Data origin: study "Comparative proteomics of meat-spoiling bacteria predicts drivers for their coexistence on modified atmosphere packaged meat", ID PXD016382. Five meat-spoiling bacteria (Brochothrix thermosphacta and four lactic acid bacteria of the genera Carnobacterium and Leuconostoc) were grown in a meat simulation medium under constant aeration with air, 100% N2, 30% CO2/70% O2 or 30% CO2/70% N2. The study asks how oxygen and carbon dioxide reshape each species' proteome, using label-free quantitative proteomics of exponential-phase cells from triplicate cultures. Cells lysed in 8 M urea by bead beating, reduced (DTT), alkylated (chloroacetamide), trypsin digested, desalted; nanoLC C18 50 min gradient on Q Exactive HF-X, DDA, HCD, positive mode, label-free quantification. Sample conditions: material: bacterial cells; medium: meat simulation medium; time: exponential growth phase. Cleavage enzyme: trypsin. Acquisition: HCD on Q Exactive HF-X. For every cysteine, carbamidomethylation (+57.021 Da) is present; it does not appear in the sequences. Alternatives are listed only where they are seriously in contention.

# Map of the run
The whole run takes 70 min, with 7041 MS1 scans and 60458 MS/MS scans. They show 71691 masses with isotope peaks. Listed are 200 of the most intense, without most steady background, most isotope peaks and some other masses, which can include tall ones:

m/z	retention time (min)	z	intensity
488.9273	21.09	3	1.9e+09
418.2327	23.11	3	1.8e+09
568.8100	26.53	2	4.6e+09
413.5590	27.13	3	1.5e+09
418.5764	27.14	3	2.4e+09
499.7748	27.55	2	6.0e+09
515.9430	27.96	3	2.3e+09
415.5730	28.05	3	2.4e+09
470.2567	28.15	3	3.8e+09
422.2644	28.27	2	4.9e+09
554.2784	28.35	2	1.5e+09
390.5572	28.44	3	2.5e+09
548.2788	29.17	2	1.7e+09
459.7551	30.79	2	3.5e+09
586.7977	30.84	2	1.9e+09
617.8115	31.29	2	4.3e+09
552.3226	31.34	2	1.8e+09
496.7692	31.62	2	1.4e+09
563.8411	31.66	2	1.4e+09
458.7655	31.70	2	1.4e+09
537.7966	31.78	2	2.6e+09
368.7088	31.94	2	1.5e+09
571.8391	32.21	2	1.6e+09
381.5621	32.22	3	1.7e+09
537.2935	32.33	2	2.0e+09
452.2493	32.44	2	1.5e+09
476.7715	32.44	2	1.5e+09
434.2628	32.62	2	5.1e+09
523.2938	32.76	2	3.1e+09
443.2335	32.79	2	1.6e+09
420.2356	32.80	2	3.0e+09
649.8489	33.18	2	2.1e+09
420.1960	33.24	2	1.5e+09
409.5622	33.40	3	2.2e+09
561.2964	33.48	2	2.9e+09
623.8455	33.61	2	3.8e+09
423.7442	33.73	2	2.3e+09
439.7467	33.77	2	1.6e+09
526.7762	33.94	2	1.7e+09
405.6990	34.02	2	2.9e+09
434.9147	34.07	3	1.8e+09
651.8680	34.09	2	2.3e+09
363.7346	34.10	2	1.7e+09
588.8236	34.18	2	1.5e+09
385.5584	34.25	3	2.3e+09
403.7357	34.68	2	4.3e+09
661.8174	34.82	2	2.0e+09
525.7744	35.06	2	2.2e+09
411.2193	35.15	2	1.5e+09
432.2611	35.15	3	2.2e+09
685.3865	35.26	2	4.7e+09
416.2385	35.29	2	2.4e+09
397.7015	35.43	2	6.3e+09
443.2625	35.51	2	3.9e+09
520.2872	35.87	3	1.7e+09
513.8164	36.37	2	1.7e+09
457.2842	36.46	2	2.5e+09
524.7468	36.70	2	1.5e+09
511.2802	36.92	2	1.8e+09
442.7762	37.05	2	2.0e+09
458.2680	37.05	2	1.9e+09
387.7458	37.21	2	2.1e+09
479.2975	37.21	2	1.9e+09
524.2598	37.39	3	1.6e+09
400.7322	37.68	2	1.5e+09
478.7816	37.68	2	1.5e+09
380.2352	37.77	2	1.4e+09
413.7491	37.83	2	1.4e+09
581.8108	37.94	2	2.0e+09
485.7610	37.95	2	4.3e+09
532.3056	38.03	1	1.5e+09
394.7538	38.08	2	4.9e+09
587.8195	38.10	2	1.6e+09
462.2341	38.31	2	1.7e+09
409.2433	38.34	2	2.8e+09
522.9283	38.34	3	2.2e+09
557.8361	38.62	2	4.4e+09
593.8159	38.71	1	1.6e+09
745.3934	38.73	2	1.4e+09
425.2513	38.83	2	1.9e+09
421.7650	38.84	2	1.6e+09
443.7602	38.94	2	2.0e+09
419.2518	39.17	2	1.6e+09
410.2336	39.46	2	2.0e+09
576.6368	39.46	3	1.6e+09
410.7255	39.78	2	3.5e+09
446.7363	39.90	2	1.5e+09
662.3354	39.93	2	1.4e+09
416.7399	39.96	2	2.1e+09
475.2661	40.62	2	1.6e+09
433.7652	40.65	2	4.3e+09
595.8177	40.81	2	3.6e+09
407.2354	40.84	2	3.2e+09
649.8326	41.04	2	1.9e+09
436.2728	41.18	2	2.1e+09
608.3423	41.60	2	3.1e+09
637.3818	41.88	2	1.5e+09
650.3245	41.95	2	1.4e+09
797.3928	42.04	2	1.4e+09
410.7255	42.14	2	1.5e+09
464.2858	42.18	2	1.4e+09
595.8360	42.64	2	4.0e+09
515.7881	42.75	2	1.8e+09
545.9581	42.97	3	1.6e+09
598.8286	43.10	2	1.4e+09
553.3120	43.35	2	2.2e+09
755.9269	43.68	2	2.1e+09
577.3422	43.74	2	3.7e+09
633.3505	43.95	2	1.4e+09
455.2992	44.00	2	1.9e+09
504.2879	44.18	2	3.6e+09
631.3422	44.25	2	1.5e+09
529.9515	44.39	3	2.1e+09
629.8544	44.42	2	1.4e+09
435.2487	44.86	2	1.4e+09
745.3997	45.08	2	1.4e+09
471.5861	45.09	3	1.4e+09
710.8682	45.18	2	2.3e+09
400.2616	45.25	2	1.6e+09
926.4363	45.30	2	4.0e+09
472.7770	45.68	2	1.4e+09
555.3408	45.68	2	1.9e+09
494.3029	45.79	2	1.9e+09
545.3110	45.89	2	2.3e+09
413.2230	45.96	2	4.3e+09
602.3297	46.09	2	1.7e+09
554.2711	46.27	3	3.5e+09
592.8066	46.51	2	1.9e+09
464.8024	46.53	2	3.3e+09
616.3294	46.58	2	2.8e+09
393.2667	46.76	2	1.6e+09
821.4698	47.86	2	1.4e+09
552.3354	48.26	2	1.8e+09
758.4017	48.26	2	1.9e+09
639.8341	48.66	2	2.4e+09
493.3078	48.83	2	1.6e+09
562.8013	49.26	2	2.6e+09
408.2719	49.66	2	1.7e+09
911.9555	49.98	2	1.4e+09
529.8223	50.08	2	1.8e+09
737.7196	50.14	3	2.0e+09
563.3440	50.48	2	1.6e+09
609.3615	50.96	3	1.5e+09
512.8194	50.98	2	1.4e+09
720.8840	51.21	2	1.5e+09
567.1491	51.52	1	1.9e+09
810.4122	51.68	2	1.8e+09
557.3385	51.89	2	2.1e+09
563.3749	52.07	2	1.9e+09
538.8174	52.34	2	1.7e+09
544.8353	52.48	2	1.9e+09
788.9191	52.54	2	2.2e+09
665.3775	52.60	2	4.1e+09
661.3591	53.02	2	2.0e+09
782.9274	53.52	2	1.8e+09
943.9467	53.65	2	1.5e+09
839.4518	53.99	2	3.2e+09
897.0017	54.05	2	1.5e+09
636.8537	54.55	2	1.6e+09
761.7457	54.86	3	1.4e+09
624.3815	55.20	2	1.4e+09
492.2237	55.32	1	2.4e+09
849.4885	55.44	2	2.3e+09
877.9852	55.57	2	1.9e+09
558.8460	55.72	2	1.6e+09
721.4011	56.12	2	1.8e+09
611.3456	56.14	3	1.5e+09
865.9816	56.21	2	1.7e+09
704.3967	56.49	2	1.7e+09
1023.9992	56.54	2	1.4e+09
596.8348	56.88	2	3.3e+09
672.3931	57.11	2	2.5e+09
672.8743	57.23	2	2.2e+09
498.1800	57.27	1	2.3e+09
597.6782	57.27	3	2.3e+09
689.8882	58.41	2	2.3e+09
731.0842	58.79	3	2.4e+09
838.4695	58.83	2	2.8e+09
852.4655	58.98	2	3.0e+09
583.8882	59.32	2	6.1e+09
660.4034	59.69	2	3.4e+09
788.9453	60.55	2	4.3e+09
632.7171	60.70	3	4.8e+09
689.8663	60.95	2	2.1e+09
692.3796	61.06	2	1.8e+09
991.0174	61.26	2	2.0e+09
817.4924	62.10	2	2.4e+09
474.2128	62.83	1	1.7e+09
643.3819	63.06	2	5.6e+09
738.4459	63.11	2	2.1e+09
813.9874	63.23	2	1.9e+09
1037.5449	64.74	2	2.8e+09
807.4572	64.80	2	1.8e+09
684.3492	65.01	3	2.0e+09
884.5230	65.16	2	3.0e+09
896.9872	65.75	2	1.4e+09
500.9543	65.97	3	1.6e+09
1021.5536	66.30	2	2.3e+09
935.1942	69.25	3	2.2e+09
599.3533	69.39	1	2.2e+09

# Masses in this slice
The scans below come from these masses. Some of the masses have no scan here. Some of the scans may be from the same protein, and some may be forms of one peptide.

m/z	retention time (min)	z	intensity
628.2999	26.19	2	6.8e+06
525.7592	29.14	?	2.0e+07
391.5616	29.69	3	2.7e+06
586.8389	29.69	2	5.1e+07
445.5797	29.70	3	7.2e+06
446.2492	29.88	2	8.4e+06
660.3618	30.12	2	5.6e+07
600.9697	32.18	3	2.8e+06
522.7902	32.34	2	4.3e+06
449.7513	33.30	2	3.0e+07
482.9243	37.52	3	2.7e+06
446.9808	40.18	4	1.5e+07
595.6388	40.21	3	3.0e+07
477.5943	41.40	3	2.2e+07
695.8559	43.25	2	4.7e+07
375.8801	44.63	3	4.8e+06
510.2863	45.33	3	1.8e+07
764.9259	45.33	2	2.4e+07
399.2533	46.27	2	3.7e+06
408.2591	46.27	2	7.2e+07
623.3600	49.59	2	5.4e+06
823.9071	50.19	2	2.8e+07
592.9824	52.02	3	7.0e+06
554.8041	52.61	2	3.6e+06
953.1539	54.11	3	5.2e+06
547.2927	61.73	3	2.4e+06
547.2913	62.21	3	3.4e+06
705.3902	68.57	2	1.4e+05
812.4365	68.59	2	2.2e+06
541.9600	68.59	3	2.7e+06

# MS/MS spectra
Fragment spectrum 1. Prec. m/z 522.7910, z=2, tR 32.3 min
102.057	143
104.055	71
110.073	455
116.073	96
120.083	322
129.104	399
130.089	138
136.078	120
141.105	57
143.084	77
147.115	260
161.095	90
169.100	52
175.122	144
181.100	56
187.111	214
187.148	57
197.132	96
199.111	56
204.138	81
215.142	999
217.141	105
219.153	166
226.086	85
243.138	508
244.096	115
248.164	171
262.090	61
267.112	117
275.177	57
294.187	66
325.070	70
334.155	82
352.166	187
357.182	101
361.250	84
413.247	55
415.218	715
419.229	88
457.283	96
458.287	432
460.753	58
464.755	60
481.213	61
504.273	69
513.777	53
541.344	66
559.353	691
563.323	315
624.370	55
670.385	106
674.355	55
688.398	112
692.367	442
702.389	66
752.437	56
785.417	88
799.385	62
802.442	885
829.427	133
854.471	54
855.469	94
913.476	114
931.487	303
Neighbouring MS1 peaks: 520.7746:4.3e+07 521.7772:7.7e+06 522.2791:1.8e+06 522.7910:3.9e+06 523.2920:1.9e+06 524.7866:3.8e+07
Best match: LENEPTLTK
Estimated probability: 99%
Could also be: none in contention
Assignments: [(102.057, "Imm-E"), (129.104, "y1-H2O"), (130.089, "y1-NH3"), (147.115, "y1"), (181.100, "int PT-H2O"), (199.111, "int PT"), (215.142, "a2"), (226.086, "int EN-H2O"), (243.138, "b2"), (244.096, "int EN"), (248.164, "y2"), (357.182, "b3"), (361.250, "y3"), (413.247, "int PTLT"), (541.344, "y5-H2O"), (559.353, "y5"), (670.385, "y6-H2O"), (688.398, "y6"), (785.417, "y7-NH3"), (802.442, "y7"), (913.476, "y8-H2O"), (931.487, "y8")]

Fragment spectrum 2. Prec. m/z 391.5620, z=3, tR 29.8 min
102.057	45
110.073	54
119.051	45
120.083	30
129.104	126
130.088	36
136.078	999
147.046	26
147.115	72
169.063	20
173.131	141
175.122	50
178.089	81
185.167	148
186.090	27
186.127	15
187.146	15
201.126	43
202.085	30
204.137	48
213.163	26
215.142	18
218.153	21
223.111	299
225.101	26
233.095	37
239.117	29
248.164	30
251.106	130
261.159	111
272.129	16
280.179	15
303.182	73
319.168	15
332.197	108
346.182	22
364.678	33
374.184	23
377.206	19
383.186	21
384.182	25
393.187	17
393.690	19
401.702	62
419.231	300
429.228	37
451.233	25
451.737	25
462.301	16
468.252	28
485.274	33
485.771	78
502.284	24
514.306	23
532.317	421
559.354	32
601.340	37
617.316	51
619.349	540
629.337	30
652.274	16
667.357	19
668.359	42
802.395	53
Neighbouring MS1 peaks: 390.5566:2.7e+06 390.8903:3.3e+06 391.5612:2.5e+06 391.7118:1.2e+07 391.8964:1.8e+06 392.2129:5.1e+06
Against scan 1, this peptide measures about 128.10 Da heavier. The peaks in common include scan 1's y1, y2 and y5. Shifted by that mass: that scan's b3 to 485.274 (b4 here).
Best match: KLENEPTLTK
Estimated probability: 90%
Could also be: none in contention
Assignments: [(102.057, "Imm-E"), (129.104, "y1-H2O"), (130.088, "y1-NH3"), (147.115, "y1"), (248.164, "y2"), (280.179, "y5++"), (462.301, "y4"), (468.252, "b4-NH3"), (485.274, "b4"), (559.354, "y5")]

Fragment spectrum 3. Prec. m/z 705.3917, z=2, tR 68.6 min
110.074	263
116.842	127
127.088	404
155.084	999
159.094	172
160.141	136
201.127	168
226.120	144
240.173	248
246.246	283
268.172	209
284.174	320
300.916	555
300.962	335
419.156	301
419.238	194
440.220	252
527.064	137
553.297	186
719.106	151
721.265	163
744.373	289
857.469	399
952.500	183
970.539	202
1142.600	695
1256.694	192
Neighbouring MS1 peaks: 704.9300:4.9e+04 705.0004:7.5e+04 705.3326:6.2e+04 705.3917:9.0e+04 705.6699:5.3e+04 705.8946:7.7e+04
Best match: GPIGDIITDLMHK
Estimated probability: 99%
Could also be: none in contention
Assignments: [(110.074, "Imm-H"), (127.088, "a2"), (155.084, "b2"), (240.173, "a3"), (268.172, "b3"), (284.174, "y2"), (440.220, "b5"), (553.297, "b6"), (744.373, "y6"), (857.469, "y7"), (970.539, "y8"), (1142.600, "y10")]

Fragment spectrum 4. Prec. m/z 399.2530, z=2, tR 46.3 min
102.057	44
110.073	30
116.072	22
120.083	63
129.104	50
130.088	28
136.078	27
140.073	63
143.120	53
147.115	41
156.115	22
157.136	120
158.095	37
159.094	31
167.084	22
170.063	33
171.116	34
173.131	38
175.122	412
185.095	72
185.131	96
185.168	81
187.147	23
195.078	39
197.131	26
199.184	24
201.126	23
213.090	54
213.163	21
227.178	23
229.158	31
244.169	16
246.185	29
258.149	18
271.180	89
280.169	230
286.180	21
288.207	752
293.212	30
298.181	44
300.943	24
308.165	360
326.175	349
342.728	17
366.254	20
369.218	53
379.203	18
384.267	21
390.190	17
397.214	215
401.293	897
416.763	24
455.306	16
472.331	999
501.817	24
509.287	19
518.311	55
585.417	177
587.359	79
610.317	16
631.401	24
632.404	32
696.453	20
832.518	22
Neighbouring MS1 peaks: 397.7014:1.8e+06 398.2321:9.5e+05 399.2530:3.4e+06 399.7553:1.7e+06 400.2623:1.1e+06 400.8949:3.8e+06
Best match: ET[-18.0106]LALLR
Estimated probability: 60%
Could also be: E[-18.0106]TLALLR, 30%
Localization is not certain.
Assignments, taking the likeliest candidate: [(102.057, "a1"), (157.136, "int LA-CO"), (158.095, "y1-NH3"), (175.122, "y1"), (185.095, "a2"), (185.131, "int LA"), (195.078, "b2-H2O"), (197.131, "int T[-18.0106]L"), (199.184, "int LL-CO"), (213.090, "b2"), (227.178, "int LL"), (271.180, "y2-NH3"), (288.207, "y2"), (293.212, "y5++"), (298.181, "a3"), (308.165, "b3-H2O"), (326.175, "b3"), (369.218, "a4"), (379.203, "b4-H2O"), (384.267, "y3-NH3"), (397.214, "b4"), (401.293, "y3"), (455.306, "y4-NH3"), (472.331, "y4"), (585.417, "y5")]

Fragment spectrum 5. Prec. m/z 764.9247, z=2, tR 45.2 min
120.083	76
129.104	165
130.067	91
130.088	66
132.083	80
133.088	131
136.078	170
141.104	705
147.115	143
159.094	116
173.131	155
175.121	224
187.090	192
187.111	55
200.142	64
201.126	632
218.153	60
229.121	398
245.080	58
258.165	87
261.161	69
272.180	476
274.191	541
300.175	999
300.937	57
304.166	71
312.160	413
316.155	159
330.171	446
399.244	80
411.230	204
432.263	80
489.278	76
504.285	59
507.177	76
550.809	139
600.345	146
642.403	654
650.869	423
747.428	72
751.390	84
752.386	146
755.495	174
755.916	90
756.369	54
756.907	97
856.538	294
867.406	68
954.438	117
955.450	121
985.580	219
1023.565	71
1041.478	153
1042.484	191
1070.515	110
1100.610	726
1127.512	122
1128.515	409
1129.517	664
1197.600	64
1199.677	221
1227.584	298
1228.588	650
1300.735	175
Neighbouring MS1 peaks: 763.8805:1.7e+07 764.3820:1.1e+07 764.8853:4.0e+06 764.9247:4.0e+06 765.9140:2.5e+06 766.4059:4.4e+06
Best match: DITVDETLPIKER
Estimated probability: 99%
Could also be: none in contention
Assignments: [(175.121, "y1"), (201.126, "a2"), (229.121, "b2"), (304.166, "y2"), (312.160, "b3-H2O"), (316.155, "int TVD"), (330.171, "b3"), (411.230, "b4-H2O"), (432.263, "y3"), (550.809, "y9++"), (600.345, "y10++"), (642.403, "y5"), (650.869, "y11++"), (755.495, "y6"), (755.916, "p-H2O++"), (856.538, "y7"), (985.580, "y8"), (1100.610, "y9"), (1199.677, "y10"), (1300.735, "y11")]

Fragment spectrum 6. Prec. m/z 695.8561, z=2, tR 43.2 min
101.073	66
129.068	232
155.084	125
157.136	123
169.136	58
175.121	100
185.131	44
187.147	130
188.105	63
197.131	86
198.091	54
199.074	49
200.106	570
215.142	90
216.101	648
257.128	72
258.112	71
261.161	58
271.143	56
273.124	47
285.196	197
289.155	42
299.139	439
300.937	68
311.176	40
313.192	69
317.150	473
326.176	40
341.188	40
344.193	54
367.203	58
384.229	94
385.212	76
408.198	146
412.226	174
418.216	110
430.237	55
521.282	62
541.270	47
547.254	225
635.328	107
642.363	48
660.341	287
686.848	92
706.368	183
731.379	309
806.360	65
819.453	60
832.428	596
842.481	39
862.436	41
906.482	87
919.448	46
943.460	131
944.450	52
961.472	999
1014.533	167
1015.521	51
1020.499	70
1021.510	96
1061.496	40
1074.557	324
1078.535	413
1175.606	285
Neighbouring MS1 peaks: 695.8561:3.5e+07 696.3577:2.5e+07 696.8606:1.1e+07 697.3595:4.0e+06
Best match: TNTIETAIENER
Estimated probability: 99%
Could also be: none in contention
Assignments: [(157.136, "int AI-CO"), (175.121, "y1"), (185.131, "int AI"), (187.147, "int TI-CO"), (188.105, "a2"), (197.131, "int TI-H2O"), (198.091, "b2-H2O"), (199.074, "b2-NH3"), (215.142, "int TI"), (216.101, "b2"), (289.155, "a3"), (299.139, "b3-H2O"), (317.150, "b3"), (412.226, "b4-H2O"), (430.237, "b4"), (541.270, "b5-H2O"), (547.254, "y4"), (660.341, "y5"), (686.848, "p-H2O++"), (731.379, "y6"), (832.428, "y7"), (943.460, "y8-H2O"), (944.450, "y8-NH3"), (961.472, "y8"), (1074.557, "y9"), (1175.606, "y10")]
Probable co-eluting peptide: GAAIGDSLANIM[+15.9949]NK (2+), giving b2 129.068, b3 200.106, y2 261.161, b4 313.192, y3 408.198, y4 521.282, y5 635.328, y6 706.368, y7 819.453, y8 906.482, y9 1021.510, y10 1078.535

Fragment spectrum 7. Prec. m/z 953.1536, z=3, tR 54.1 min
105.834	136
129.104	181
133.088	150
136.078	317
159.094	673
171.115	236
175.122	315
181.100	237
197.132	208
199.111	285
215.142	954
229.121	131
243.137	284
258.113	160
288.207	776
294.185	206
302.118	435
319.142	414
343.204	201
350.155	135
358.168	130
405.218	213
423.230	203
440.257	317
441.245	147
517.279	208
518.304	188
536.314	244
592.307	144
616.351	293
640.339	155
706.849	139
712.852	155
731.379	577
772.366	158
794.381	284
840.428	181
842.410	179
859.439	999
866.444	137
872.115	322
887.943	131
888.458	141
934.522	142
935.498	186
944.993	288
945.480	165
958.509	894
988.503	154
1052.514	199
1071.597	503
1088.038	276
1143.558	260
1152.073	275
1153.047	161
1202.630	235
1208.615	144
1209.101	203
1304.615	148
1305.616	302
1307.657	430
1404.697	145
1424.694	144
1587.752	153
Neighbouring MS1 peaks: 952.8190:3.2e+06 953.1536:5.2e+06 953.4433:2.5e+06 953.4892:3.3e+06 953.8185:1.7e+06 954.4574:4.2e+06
Best match: ELPTLQAEAEKSNDQMLVQDVNDLR isolated at M+1
Estimated probability: 99%
Could also be: none in contention
Assignments: [(171.115, "int PT-CO"), (175.122, "y1"), (181.100, "int PT-H2O"), (199.111, "int PT"), (215.142, "a2"), (229.121, "int DL"), (243.137, "b2"), (288.207, "y2"), (343.204, "int TLQ"), (423.230, "b4-H2O"), (440.257, "int PTLQ"), (441.245, "b4"), (517.279, "y4"), (536.314, "b5-H2O"), (616.351, "y5"), (640.339, "b12-H2O++"), (731.379, "y6"), (842.410, "y7-NH3"), (859.439, "y7"), (872.115, "y23+++"), (935.498, "b9-H2O"), (958.509, "y8"), (1052.514, "y18++"), (1071.597, "y9"), (1088.038, "y19++"), (1143.558, "y20-NH3++"), (1152.073, "y20++"), (1202.630, "y10"), (1208.615, "y21++"), (1307.657, "y23++")]

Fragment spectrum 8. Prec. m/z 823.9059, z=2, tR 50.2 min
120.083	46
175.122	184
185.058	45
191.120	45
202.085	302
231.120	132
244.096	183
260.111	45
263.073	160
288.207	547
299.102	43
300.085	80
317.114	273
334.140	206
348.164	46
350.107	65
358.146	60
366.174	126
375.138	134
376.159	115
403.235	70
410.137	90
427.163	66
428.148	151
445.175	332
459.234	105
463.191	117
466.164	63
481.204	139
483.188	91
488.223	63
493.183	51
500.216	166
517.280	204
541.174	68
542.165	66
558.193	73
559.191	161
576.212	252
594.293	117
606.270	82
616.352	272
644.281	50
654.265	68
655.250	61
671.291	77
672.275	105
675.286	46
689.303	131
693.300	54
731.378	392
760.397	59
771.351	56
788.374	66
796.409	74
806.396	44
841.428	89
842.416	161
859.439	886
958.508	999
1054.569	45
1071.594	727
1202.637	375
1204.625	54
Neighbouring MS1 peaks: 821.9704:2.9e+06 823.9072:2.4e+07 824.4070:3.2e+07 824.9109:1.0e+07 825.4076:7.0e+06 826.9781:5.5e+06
Best match: SNDQMLVQDVNDLR
Estimated probability: 99%
Could also be: none in contention
Assignments: [(175.122, "y1"), (185.058, "b2-NH3"), (202.085, "b2"), (244.096, "int DQ"), (260.111, "int QM"), (288.207, "y2"), (299.102, "b3-H2O"), (300.085, "b3-NH3"), (317.114, "b3"), (375.138, "int DQM"), (403.235, "y3"), (427.163, "b4-H2O"), (428.148, "b4-NH3"), (445.175, "b4"), (488.223, "int DQML"), (517.280, "y4"), (559.191, "b5-NH3"), (576.212, "b5"), (616.352, "y5"), (671.291, "b6-H2O"), (672.275, "b6-NH3"), (689.303, "b6"), (731.378, "y6"), (771.351, "b7-NH3"), (788.374, "b7"), (841.428, "y7-H2O"), (842.416, "y7-NH3"), (859.439, "y7"), (958.508, "y8"), (1054.569, "y9-NH3"), (1071.594, "y9"), (1202.637, "y10")]

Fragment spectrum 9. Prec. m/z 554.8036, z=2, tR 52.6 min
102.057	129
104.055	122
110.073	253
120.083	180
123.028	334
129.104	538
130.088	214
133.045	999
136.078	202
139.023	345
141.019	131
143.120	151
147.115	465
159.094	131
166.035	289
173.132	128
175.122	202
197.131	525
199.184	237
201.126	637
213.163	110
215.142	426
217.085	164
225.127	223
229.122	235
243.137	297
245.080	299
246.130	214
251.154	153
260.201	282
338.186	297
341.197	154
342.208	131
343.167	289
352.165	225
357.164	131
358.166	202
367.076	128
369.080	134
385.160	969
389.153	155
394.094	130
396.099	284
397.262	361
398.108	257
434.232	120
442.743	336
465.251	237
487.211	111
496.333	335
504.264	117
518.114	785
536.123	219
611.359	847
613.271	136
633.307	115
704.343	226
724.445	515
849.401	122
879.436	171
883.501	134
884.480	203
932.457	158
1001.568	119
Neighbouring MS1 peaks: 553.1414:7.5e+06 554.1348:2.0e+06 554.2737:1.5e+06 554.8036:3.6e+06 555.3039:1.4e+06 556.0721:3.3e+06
Best match: [-17.0265]-QLCLDVHLK
Estimated probability: 99%
Could also be: none in contention
Assignments: [(110.073, "Imm-H"), (129.104, "y1-H2O"), (130.088, "y1-NH3"), (133.045, "Imm-C(cam)"), (147.115, "y1"), (197.131, "a2"), (225.127, "b2"), (260.201, "y2"), (352.165, "int DVH"), (357.164, "a3"), (385.160, "b3"), (389.153, "int CLD"), (397.262, "y3"), (434.232, "y7-NH3++"), (442.743, "y7++"), (465.251, "int LDVH"), (496.333, "y4"), (611.359, "y5"), (613.271, "b5"), (724.445, "y6"), (849.401, "b7"), (884.480, "y7")]

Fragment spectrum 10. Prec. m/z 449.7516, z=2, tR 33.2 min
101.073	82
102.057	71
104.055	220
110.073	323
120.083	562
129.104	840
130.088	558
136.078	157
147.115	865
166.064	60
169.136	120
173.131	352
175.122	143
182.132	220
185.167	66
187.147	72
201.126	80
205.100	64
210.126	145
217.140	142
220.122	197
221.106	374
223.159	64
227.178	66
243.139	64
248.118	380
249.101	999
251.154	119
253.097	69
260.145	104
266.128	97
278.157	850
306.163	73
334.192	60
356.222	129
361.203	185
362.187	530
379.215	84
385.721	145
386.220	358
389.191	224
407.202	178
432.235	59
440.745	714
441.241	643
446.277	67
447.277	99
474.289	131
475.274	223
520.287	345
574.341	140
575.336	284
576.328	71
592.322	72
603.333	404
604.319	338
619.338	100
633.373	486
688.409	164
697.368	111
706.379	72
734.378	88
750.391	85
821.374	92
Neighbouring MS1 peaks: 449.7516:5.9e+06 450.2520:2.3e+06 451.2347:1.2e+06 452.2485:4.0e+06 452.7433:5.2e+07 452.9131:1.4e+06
Best match: QHLLEMK
Estimated probability: 99%
Could also be: none in contention
Assignments: [(101.073, "a1"), (102.057, "Imm-E"), (104.055, "Imm-M"), (110.073, "Imm-H"), (129.104, "y1-H2O"), (130.088, "y1-NH3"), (147.115, "y1"), (223.159, "int HL-CO"), (227.178, "int LL"), (243.139, "int LE"), (248.118, "b2-H2O"), (249.101, "b2-NH3"), (251.154, "int HL"), (260.145, "y2-H2O"), (266.128, "b2"), (278.157, "y2"), (356.222, "int LLE"), (361.203, "b3-H2O"), (362.187, "b3-NH3"), (379.215, "b3"), (385.721, "y6++"), (389.191, "y3-H2O"), (407.202, "y3"), (440.745, "p-H2O++"), (441.241, "p-NH3++"), (474.289, "b4-H2O"), (475.274, "b4-NH3"), (520.287, "y4"), (603.333, "b5-H2O"), (604.319, "b5-NH3"), (633.373, "y5"), (734.378, "b6-H2O")]

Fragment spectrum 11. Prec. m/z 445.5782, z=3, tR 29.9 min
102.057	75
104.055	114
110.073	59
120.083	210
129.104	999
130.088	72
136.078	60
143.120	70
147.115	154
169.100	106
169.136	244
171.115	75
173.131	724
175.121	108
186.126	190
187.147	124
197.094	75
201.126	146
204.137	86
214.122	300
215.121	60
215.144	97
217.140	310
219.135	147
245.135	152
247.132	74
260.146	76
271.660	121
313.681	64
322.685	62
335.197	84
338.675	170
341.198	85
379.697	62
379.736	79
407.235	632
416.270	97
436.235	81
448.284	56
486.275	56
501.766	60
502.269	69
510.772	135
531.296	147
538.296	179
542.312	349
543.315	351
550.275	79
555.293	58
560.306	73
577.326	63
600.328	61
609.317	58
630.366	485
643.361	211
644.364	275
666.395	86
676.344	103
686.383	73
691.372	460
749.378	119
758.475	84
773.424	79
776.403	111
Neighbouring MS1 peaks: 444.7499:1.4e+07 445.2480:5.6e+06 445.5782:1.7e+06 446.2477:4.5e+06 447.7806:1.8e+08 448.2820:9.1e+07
Best match: MKRS[+27.9949]INEITSK
Estimated probability: 85%
Could also be: none in contention
Assignments: [(102.057, "Imm-E"), (104.055, "Imm-M"), (129.104, "y1-H2O"), (130.088, "y1-NH3"), (147.115, "y1"), (260.146, "b2"), (313.681, "b5-H2O++"), (322.685, "b5++"), (335.197, "y3"), (448.284, "y4"), (538.296, "y9++"), (577.326, "y5"), (644.364, "b5"), (691.372, "y6")]

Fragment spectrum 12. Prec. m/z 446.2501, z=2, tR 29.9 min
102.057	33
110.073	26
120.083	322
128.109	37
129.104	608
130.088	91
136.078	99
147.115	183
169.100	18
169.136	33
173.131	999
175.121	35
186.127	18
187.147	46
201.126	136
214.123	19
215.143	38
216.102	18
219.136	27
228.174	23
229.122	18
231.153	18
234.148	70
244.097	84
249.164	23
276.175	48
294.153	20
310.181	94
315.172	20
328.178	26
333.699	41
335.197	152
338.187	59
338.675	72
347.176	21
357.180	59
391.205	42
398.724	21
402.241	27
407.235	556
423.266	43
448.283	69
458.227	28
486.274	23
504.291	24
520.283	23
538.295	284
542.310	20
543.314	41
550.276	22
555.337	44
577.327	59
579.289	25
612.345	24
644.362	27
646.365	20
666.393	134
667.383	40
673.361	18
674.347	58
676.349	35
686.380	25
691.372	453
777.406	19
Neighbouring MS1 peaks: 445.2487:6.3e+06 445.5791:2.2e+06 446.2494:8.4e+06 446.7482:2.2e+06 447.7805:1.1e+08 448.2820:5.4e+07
Relative to scan 11, this peptide measures about 443.23 Da lighter. Shared peaks include scan 11's y1, y3, y4, y5 and y6.
Best match: SINEITSK
Estimated probability: 99%
Could also be: none in contention
Assignments: [(102.057, "Imm-E"), (129.104, "y1-H2O"), (130.088, "y1-NH3"), (147.115, "y1"), (173.131, "a2"), (201.126, "b2"), (234.148, "y2"), (315.172, "b3"), (335.197, "y3"), (357.180, "int INE"), (448.283, "y4"), (577.327, "y5"), (673.361, "y6-H2O"), (674.347, "y6-NH3"), (691.372, "y6")]

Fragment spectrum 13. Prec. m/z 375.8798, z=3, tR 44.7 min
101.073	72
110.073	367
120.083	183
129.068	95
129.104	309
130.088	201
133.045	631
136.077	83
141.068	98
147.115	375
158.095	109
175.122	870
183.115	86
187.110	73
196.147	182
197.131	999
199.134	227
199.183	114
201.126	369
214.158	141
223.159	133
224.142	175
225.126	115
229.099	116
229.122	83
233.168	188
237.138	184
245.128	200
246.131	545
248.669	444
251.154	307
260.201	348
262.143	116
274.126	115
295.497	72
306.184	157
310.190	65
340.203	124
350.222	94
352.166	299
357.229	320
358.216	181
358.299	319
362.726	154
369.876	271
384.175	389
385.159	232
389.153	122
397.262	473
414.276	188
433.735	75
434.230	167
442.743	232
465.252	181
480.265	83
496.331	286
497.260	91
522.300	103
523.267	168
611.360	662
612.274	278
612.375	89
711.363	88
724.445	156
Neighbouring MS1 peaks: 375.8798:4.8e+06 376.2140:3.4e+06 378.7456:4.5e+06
Relative to scan 9, the neutral mass is about 17.02 Da heavier. Shared peaks include that scan's y1, y2, y3, y4, y5, y6 and y7++.
Best match: QLCLDVHLK
Estimated probability: 99%
Could also be: none in contention
Assignments: [(101.073, "a1"), (110.073, "Imm-H"), (129.104, "y1-H2O"), (130.088, "y1-NH3"), (133.045, "Imm-C(cam)"), (147.115, "y1"), (199.134, "y3++"), (201.126, "int LD-CO"), (214.158, "a2"), (223.159, "int HL-CO"), (224.142, "b2-H2O"), (225.126, "b2-NH3"), (229.122, "int LD"), (237.138, "int VH"), (246.131, "int LC-CO"), (248.669, "y4++"), (251.154, "int HL"), (260.201, "y2"), (274.126, "int LC"), (295.497, "y7+++"), (306.184, "y5++"), (350.222, "int VHL"), (352.166, "int DVH"), (362.726, "y6++"), (369.876, "p-H2O+++"), (384.175, "b3-H2O"), (385.159, "b3-NH3"), (389.153, "int CLD"), (397.262, "y3"), (433.735, "y7-H2O++"), (434.230, "y7-NH3++"), (442.743, "y7++"), (465.252, "int LDVH"), (496.331, "y4"), (497.260, "b4-H2O"), (611.360, "y5"), (711.363, "b6-H2O"), (724.445, "y6")]

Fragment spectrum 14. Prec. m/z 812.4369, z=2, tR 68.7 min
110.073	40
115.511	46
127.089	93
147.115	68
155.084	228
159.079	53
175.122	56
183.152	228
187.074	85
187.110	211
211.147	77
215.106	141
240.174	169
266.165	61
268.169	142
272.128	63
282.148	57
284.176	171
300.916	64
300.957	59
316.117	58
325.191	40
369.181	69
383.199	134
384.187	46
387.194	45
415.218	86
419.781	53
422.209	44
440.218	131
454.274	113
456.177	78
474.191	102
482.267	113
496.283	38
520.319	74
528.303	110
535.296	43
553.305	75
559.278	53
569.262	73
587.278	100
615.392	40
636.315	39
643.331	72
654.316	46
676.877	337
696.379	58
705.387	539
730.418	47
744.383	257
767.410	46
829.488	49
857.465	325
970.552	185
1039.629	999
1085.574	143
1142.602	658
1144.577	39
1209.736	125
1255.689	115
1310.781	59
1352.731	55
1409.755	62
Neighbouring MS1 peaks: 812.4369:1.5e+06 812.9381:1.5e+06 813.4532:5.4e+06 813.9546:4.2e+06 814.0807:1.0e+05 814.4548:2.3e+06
Relative to scan 3, this peptide measures about 214.09 Da heavier. The two peak together, so the shorter may have broken off the longer in the ion source. Recurring here: scan 3's y2, y6, y7, y8 and y10. Shifted by that mass: scan 3's b2 to 369.181 (b4 here), b3 to 482.267 (b5 here), b5 to 654.316 (b7 here).
Best match: DVGPIGDIITDLMHK
Estimated probability: 99%
Could also be: none in contention
Assignments: [(110.073, "Imm-H"), (127.089, "int GP-CO"), (147.115, "y1"), (155.084, "int GP"), (183.152, "int PI-CO"), (187.110, "a2"), (211.147, "int PI"), (215.106, "b2"), (266.165, "y2-H2O"), (268.169, "int GPI"), (272.128, "b3"), (284.176, "y2"), (325.191, "int GPIG"), (369.181, "b4"), (383.199, "int PIGD"), (415.218, "y3"), (454.274, "a5"), (482.267, "b5"), (496.283, "int PIGDI"), (528.303, "y4"), (643.331, "y5"), (654.316, "b7"), (676.877, "y12++"), (696.379, "y13-H2O++"), (705.387, "y13++"), (744.383, "y6"), (767.410, "b8"), (857.465, "y7"), (970.552, "y8"), (1085.574, "y9"), (1142.602, "y10"), (1255.689, "y11"), (1352.731, "y12"), (1409.755, "y13")]

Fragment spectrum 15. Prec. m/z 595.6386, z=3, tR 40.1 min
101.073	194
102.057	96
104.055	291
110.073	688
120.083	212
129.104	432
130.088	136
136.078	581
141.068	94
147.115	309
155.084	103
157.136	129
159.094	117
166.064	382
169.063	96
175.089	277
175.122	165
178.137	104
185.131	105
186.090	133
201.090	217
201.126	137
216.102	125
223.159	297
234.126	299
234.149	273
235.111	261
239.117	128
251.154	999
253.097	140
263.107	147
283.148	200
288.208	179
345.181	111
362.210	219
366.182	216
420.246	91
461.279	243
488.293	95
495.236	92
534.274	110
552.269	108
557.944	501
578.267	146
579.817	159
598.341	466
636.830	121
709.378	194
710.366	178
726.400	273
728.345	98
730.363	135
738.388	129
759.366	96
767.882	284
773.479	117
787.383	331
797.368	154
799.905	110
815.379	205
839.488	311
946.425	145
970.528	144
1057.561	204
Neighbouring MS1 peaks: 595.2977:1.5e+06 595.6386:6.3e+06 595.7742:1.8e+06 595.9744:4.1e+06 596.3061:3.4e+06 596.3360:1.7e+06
Best match: LHDFSQSMLQHVQSK
Estimated probability: 99%
Could also be: none in contention
Assignments: [(101.073, "Imm-Q"), (104.055, "Imm-M"), (110.073, "Imm-H"), (120.083, "Imm-F"), (129.104, "y1-H2O"), (130.088, "y1-NH3"), (147.115, "y1"), (216.102, "int SQ"), (223.159, "a2"), (234.149, "y2"), (235.111, "int FS"), (251.154, "b2"), (253.097, "int HD"), (263.107, "int DF"), (345.181, "y3-NH3"), (362.210, "y3"), (366.182, "b3"), (420.246, "y7++"), (461.279, "y4"), (557.944, "y14+++"), (598.341, "y5"), (636.830, "y11++"), (709.378, "y6-NH3"), (710.366, "y12++"), (726.400, "y6"), (728.345, "b6"), (759.366, "y13-NH3++"), (767.882, "y13++"), (787.383, "a7"), (797.368, "b7-H2O"), (815.379, "b7"), (839.488, "y7"), (946.425, "b8"), (970.528, "y8"), (1057.561, "y9")]

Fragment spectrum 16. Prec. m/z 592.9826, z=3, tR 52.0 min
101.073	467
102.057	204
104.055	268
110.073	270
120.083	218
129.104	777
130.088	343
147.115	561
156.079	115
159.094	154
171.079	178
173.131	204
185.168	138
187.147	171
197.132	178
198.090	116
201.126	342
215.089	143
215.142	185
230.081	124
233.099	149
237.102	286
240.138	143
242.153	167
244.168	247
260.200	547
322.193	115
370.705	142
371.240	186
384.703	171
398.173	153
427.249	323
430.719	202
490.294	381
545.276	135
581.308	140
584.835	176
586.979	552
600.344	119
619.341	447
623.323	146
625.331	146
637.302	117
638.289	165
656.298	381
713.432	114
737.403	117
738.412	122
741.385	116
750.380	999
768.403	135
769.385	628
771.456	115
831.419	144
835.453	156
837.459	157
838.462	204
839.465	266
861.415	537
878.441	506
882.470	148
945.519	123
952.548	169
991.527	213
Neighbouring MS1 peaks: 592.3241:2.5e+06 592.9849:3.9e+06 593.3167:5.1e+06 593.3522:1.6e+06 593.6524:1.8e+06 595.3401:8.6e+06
Best match: QSAEKELLQMETELK
Estimated probability: 99%
Could also be: none in contention
Assignments: [(101.073, "a1"), (102.057, "Imm-E"), (104.055, "Imm-M"), (129.104, "y1-H2O"), (130.088, "y1-NH3"), (147.115, "y1"), (198.090, "b2-H2O"), (242.153, "int LQ"), (260.200, "y2"), (384.703, "b7-H2O++"), (398.173, "b4-H2O"), (430.719, "y7-H2O++"), (490.294, "y4"), (586.979, "p-H2O+++"), (619.341, "y5"), (656.298, "b6-NH3"), (750.380, "y6"), (768.403, "b7-H2O"), (769.385, "b7-NH3"), (861.415, "y7-NH3"), (878.441, "y7"), (882.470, "b8-NH3"), (991.527, "y8")]

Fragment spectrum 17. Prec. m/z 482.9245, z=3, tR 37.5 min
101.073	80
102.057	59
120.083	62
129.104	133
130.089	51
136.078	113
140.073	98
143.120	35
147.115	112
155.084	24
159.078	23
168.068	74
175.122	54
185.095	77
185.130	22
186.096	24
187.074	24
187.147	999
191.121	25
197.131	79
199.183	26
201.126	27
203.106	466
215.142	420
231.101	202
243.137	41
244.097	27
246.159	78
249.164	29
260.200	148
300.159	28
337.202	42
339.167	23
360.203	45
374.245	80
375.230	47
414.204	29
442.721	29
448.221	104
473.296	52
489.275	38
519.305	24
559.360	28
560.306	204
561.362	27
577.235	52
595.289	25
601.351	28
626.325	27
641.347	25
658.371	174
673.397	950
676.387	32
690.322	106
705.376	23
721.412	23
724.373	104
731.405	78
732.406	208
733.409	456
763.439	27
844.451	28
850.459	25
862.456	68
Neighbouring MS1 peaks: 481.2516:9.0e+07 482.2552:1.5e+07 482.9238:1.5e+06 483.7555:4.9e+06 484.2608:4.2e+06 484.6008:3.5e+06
Best match: KM[+15.9949]ADDLVGQINAR
Estimated probability: 90%
Could also be: none in contention
Assignments: [(101.073, "Imm-Q"), (175.122, "y1"), (246.159, "y2"), (360.203, "y3"), (473.296, "y4"), (577.235, "b5"), (601.351, "y5"), (626.325, "b6-CH4SO"), (641.347, "y6-NH3"), (658.371, "y6"), (690.322, "b6")]

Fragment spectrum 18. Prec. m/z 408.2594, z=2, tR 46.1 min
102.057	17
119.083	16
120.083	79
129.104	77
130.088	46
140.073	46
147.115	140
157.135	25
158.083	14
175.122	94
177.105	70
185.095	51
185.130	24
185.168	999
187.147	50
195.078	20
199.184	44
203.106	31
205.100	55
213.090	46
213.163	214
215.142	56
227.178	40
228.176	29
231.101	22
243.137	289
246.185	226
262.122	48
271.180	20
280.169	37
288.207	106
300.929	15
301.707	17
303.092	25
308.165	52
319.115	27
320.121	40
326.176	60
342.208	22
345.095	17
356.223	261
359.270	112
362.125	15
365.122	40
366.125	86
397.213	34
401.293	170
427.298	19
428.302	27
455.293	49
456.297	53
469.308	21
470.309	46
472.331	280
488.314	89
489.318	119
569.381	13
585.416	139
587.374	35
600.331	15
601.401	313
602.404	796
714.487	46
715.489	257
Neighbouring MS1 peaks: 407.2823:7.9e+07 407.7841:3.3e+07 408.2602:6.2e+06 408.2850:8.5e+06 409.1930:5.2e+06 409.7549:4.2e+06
Best match: ETLALLR
Estimated probability: 99%
Could also be: none in contention
Assignments: [(102.057, "a1"), (175.122, "y1"), (203.106, "a2"), (213.090, "b2-H2O"), (231.101, "b2"), (271.180, "y2-NH3"), (288.207, "y2"), (326.176, "b3-H2O"), (397.213, "b4-H2O"), (401.293, "y3"), (472.331, "y4"), (585.416, "y5")]
Probable co-eluting peptide: VIIEIVK (2+), giving y1 147.115, b2 213.163, y2 246.185, y3 359.270, b4 455.293, y4 488.314, y5 601.401, y6 714.487

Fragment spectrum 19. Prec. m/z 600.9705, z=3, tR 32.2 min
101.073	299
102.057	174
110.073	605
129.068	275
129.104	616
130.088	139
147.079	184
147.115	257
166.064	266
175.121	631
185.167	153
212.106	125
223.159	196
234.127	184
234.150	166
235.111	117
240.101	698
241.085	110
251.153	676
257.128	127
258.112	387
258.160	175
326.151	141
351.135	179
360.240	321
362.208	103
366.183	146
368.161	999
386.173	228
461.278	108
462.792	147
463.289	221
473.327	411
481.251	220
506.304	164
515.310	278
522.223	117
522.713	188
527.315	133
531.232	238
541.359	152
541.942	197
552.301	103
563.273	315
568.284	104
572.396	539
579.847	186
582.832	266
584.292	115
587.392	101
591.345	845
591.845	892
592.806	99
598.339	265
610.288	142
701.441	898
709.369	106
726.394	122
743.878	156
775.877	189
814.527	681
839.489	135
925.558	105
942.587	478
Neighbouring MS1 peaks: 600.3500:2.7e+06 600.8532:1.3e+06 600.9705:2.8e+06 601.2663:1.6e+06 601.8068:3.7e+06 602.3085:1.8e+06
Relative to scan 15, the neutral mass is about 16.00 Da heavier. The peaks in common include scan 15's b3, y1, y2, y3, y4, y5, y6 and y7. Shifted by that mass, divided by the ion's charge: scan 15's y13++ to 775.877, y14+++ to 563.273.
Best match: LHDFSQSM[+15.9949]LQHVQSK
Estimated probability: 99%
Could also be: none in contention
Assignments: [(101.073, "Imm-Q"), (110.073, "Imm-H"), (129.104, "y1-H2O"), (130.088, "y1-NH3"), (147.115, "y1"), (223.159, "a2"), (234.150, "y2"), (251.153, "b2"), (257.128, "b4++"), (362.208, "y3"), (366.183, "b3"), (461.278, "y4"), (563.273, "y14+++"), (598.339, "y5"), (709.369, "y6-NH3"), (726.394, "y6"), (743.878, "y13-CH4SO++"), (775.877, "y13++"), (839.489, "y7")]

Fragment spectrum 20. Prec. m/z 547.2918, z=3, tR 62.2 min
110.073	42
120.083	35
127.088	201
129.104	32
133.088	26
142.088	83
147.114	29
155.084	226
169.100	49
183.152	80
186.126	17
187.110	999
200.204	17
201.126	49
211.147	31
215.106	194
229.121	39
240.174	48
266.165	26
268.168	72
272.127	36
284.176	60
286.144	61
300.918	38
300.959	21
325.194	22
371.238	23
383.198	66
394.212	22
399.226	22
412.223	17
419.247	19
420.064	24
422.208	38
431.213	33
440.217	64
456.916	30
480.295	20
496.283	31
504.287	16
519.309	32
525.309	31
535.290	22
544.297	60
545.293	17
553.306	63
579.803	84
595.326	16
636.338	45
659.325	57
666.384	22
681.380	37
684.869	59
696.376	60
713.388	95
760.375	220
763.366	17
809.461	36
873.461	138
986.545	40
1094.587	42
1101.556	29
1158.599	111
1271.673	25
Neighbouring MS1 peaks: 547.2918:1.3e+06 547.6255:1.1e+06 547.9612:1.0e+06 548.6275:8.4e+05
Compared with scan 14, the neutral mass is about 15.99 Da heavier. Recurring here: scan 14's b2, b3, y1 and y2. Moved by the same mass: that scan's y3 to 431.213, y4 to 544.297, y5 to 659.325, y6 to 760.375, y7 to 873.461.
Best match: DVGPIGDIITDLM[+15.9949]HK
Estimated probability: 99%
Could also be: none in contention
Assignments: [(110.073, "Imm-H"), (127.088, "int GP-CO"), (129.104, "y1-H2O"), (147.114, "y1"), (155.084, "int GP"), (183.152, "int PI-CO"), (187.110, "a2"), (201.126, "int DI-CO"), (211.147, "int PI"), (215.106, "b2"), (229.121, "int DI"), (266.165, "y2-H2O"), (268.168, "int GPI"), (272.127, "b3"), (284.176, "y2"), (286.144, "int IGD"), (325.194, "int GPIG"), (383.198, "int PIGD"), (399.226, "int IGDI"), (431.213, "y3"), (456.916, "y12+++"), (480.295, "y4-CH4SO"), (496.283, "int PIGDI"), (544.297, "y4"), (579.803, "y10++"), (595.326, "y5-CH4SO"), (636.338, "y11++"), (659.325, "y5"), (681.380, "y13-CH4SO++"), (684.869, "y12++"), (696.376, "y6-CH4SO"), (713.388, "y13++"), (760.375, "y6"), (809.461, "y7-CH4SO"), (873.461, "y7"), (986.545, "y8"), (1158.599, "y10"), (1271.673, "y11")]

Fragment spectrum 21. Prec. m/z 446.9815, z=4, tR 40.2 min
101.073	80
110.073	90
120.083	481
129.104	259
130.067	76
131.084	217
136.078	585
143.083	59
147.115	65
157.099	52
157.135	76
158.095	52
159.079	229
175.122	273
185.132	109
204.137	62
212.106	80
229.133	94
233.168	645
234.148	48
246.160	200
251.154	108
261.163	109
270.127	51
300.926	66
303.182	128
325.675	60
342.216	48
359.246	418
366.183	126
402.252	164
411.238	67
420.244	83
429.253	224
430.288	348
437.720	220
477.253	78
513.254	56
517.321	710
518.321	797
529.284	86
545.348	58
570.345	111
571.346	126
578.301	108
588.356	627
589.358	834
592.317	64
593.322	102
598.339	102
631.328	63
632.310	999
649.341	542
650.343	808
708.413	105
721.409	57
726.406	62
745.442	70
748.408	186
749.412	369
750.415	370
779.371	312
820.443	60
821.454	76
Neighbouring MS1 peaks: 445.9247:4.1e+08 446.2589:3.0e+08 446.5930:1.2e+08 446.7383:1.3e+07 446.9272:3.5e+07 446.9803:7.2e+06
Same neutral mass as scan 15, in a different charge state and at about the same time. The peaks in common include that scan's b2, b3, y1, y2, y5, y6 and y7++.
Best match: LHDFSQSMLQHVQSK
Estimated probability: 90%
Could also be: none in contention
Assignments: [(101.073, "Imm-Q"), (110.073, "Imm-H"), (120.083, "Imm-F"), (129.104, "y1-H2O"), (147.115, "y1"), (234.148, "y2"), (251.154, "b2"), (366.183, "b3"), (411.238, "y7-H2O++"), (420.244, "y7++"), (477.253, "y8-NH3++"), (513.254, "b4"), (529.284, "y9++"), (598.339, "y5"), (726.406, "y6")]
Probable co-eluting peptide: KGATAYGVASALAR (3+), giving y1 175.122, y2 246.160, y3 359.246, b5 429.253, y6 588.356, b6 592.317, b7 649.341, b8 748.408

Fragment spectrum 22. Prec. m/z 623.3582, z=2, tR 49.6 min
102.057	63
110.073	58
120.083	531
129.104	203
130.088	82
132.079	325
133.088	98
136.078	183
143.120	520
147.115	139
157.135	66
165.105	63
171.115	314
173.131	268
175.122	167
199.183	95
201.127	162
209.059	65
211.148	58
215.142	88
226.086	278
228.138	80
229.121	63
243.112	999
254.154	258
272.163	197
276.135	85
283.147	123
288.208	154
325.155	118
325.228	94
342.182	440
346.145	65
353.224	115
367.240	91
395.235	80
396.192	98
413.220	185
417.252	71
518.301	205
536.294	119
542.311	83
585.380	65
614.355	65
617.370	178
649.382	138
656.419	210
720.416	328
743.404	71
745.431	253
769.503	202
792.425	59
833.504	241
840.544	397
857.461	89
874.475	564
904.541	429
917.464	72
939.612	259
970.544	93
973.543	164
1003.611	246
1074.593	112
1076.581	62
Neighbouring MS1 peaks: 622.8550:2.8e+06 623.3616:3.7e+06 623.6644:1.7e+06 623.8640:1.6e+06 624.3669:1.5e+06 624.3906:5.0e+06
Best match: NQVAIALTLM[+15.9949]R
Estimated probability: 90%
Could also be: none in contention
Assignments: [(175.122, "y1"), (226.086, "b2-NH3"), (243.112, "b2"), (325.155, "b3-NH3"), (342.182, "b3"), (396.192, "b4-NH3"), (413.220, "b4"), (417.252, "y7++"), (536.294, "y4"), (585.380, "y5-CH4SO"), (614.355, "p-H2O++"), (649.382, "y5"), (656.419, "y6-CH4SO"), (720.416, "y6"), (769.503, "y7-CH4SO"), (833.504, "y7"), (840.544, "y8-CH4SO"), (904.541, "y8"), (939.612, "y9-CH4SO"), (1003.611, "y9")]
Probable co-eluting peptide: GLTVEQVTELR (2+), giving b2 171.115, b3 272.163, y2 288.208, y4 518.301, y5 617.370, y6 745.431, y7 874.475, y8 973.543, y9 1074.593

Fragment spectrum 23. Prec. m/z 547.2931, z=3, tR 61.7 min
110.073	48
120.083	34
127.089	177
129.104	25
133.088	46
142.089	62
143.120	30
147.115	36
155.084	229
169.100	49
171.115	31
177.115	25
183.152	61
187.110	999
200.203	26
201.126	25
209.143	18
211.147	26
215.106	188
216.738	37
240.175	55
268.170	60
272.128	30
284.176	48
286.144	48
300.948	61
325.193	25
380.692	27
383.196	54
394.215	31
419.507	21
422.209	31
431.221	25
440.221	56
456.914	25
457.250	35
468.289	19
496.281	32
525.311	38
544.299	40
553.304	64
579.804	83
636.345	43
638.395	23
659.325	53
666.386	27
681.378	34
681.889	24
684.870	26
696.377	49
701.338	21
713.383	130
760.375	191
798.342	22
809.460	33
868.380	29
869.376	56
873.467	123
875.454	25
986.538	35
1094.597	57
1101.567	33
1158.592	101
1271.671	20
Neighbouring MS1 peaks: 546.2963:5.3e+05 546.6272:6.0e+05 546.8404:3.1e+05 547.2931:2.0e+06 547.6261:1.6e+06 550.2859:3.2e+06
Same precursor as scan 20 and at about the same time. Recurring here: scan 20's y8, y10, y10++, y11, y11++, y12++, y12+++ and y13++.
Best match: DVGPIGDIITDLM[+15.9949]HK
Estimated probability: 99%
Could also be: none in contention
Assignments: [(110.073, "Imm-H"), (127.089, "int GP-CO"), (129.104, "y1-H2O"), (143.120, "int IG-CO"), (147.115, "y1"), (155.084, "int GP"), (171.115, "int IG"), (183.152, "int PI-CO"), (187.110, "a2"), (211.147, "int PI"), (215.106, "b2"), (268.170, "int GPI"), (272.128, "b3"), (284.176, "y2"), (286.144, "int IGD"), (325.193, "int GPIG"), (380.692, "y6++"), (383.196, "int PIGD"), (456.914, "y12+++"), (457.250, "y12+++ isotope"), (496.281, "int PIGDI"), (544.299, "y4"), (579.804, "y10++"), (636.345, "y11++"), (659.325, "y5"), (684.870, "y12++"), (696.377, "y6-CH4SO"), (713.383, "y13++"), (760.375, "y6"), (809.460, "y7-CH4SO"), (873.467, "y7"), (986.538, "y8"), (1094.597, "y10-CH4SO"), (1101.567, "y9"), (1158.592, "y10"), (1271.671, "y11")]

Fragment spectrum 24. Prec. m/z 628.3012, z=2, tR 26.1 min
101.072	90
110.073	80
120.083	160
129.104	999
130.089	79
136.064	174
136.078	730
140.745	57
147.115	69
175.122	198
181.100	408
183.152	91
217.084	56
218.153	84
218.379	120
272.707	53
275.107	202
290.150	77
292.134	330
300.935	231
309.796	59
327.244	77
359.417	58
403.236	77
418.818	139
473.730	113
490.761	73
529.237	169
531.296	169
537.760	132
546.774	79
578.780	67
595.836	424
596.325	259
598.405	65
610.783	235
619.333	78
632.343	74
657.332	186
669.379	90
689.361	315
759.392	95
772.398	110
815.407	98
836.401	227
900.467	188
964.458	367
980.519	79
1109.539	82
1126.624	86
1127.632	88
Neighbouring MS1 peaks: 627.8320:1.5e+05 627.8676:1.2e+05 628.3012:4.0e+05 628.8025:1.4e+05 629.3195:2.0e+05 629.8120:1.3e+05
Best match: YQQM[+15.9949]GTQIDR
Estimated probability: 99%
Could also be: none in contention
Assignments: [(101.072, "Imm-Q"), (136.078, "Imm-Y"), (175.122, "y1"), (275.107, "b2-NH3"), (290.150, "y2"), (292.134, "b2"), (403.236, "y3"), (473.730, "y8-H2O++"), (531.296, "y4"), (537.760, "y9-H2O++"), (546.774, "y9++"), (632.343, "y5"), (689.361, "y6"), (836.401, "y7"), (900.467, "y8-CH4SO"), (964.458, "y8")]

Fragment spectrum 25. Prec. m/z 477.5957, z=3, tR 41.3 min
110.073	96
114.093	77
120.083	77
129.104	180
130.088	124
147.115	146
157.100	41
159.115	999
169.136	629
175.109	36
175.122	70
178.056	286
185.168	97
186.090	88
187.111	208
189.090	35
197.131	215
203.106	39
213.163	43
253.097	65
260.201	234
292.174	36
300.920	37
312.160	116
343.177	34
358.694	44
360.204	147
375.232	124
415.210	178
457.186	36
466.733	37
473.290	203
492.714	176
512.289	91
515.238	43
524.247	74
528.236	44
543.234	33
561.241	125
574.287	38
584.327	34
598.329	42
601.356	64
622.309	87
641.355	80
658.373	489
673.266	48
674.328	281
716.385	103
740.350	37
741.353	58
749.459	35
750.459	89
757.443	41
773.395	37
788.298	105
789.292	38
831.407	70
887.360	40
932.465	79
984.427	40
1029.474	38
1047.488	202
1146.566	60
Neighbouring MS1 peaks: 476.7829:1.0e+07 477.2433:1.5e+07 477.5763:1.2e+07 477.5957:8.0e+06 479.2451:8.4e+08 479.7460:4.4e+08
Against scan 17, the neutral mass is about 15.99 Da lighter. The peaks in common include scan 17's y1, y3, y4, y5 and y6. Shifted by that mass: that scan's b5 to 561.241, b6 to 674.328.
Best match: KMADDLVGQINAR
Estimated probability: 90%
Could also be: none in contention
Assignments: [(175.122, "y1"), (343.177, "y3-NH3"), (360.204, "y3"), (473.290, "y4"), (543.234, "b5-H2O"), (561.241, "b5"), (584.327, "y5-NH3"), (601.356, "y5"), (658.373, "y6"), (674.328, "b6"), (757.443, "y7"), (773.395, "b7")]
Probable co-eluting peptide: SVPVDTDGFHDLK (3+), giving y1 147.115, b2 187.111, y2 260.201, y3 375.232, y4 512.289, y6 716.385, y7 831.407, y8 932.465, y9 1047.488, y10 1146.566

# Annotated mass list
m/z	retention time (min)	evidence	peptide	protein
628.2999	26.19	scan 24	YQQM[+15.9949]GTQIDR	yaaN
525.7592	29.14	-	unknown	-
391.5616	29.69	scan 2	KLENEPTLTK	Uncharacterized protein (A0A1D2LUR8)
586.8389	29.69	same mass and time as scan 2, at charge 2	KLENEPTLTK	Uncharacterized protein (A0A1D2LUR8)
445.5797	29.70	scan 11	MKRS[+27.9949]INEITSK	yaaN
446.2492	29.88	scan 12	SINEITSK	yaaN
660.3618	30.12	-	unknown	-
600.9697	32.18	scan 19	LHDFSQSM[+15.9949]LQHVQSK	yaaN
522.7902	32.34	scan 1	LENEPTLTK	Uncharacterized protein (A0A1D2LUR8)
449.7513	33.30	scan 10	QHLLEMK	yaaN
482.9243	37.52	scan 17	KM[+15.9949]ADDLVGQINAR	yaaN
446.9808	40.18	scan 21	LHDFSQSMLQHVQSK	yaaN
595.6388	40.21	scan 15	LHDFSQSMLQHVQSK	yaaN
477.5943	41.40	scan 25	KMADDLVGQINAR	yaaN
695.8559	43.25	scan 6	TNTIETAIENER	yaaN
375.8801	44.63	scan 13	QLCLDVHLK	Uncharacterized protein (A0A1D2LUR8)
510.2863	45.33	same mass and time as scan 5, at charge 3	DITVDETLPIKER	Uncharacterized protein (A0A1D2LUR8)
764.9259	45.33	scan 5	DITVDETLPIKER	Uncharacterized protein (A0A1D2LUR8)
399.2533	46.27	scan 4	ET[-18.0106]LALLR (site uncertain)	Uncharacterized protein (A0A1D2LUR8)
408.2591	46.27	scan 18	ETLALLR	Uncharacterized protein (A0A1D2LUR8)
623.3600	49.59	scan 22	NQVAIALTLM[+15.9949]R	yaaN
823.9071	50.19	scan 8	SNDQMLVQDVNDLR	yaaN
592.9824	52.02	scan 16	QSAEKELLQMETELK	yaaN
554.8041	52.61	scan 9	[-17.0265]-QLCLDVHLK	Uncharacterized protein (A0A1D2LUR8)
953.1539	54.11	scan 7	ELPTLQAEAEKSNDQMLVQDVNDLR isolated at M+1	yaaN
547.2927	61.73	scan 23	DVGPIGDIITDLM[+15.9949]HK	yaaN
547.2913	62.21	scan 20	DVGPIGDIITDLM[+15.9949]HK	yaaN
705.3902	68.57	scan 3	GPIGDIITDLMHK	yaaN
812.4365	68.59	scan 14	DVGPIGDIITDLMHK	yaaN
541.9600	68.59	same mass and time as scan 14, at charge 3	DVGPIGDIITDLMHK	yaaN

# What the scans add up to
- Scans 1, 2, 4, 5, 9, 13 and 18: 5 peptides of Uncharacterized protein (CNY62_12390, A0A1D2LUR8). These scans cover residues 128-136, 235-247 and 258-274 of its 275 residues.
- Scans 3, 6, 7, 8, 10, 11, 12, 14, 15, 16, 17, 19, 20, 21, 22, 23, 24 and 25: 13 peptides of Toxic anion resistance protein (yaaN, A0A1D2LUV1). These scans cover residues 56-68, 84-113, 136-156, 207-231, 285-295, 323-334 and 368-389 of its 389 residues.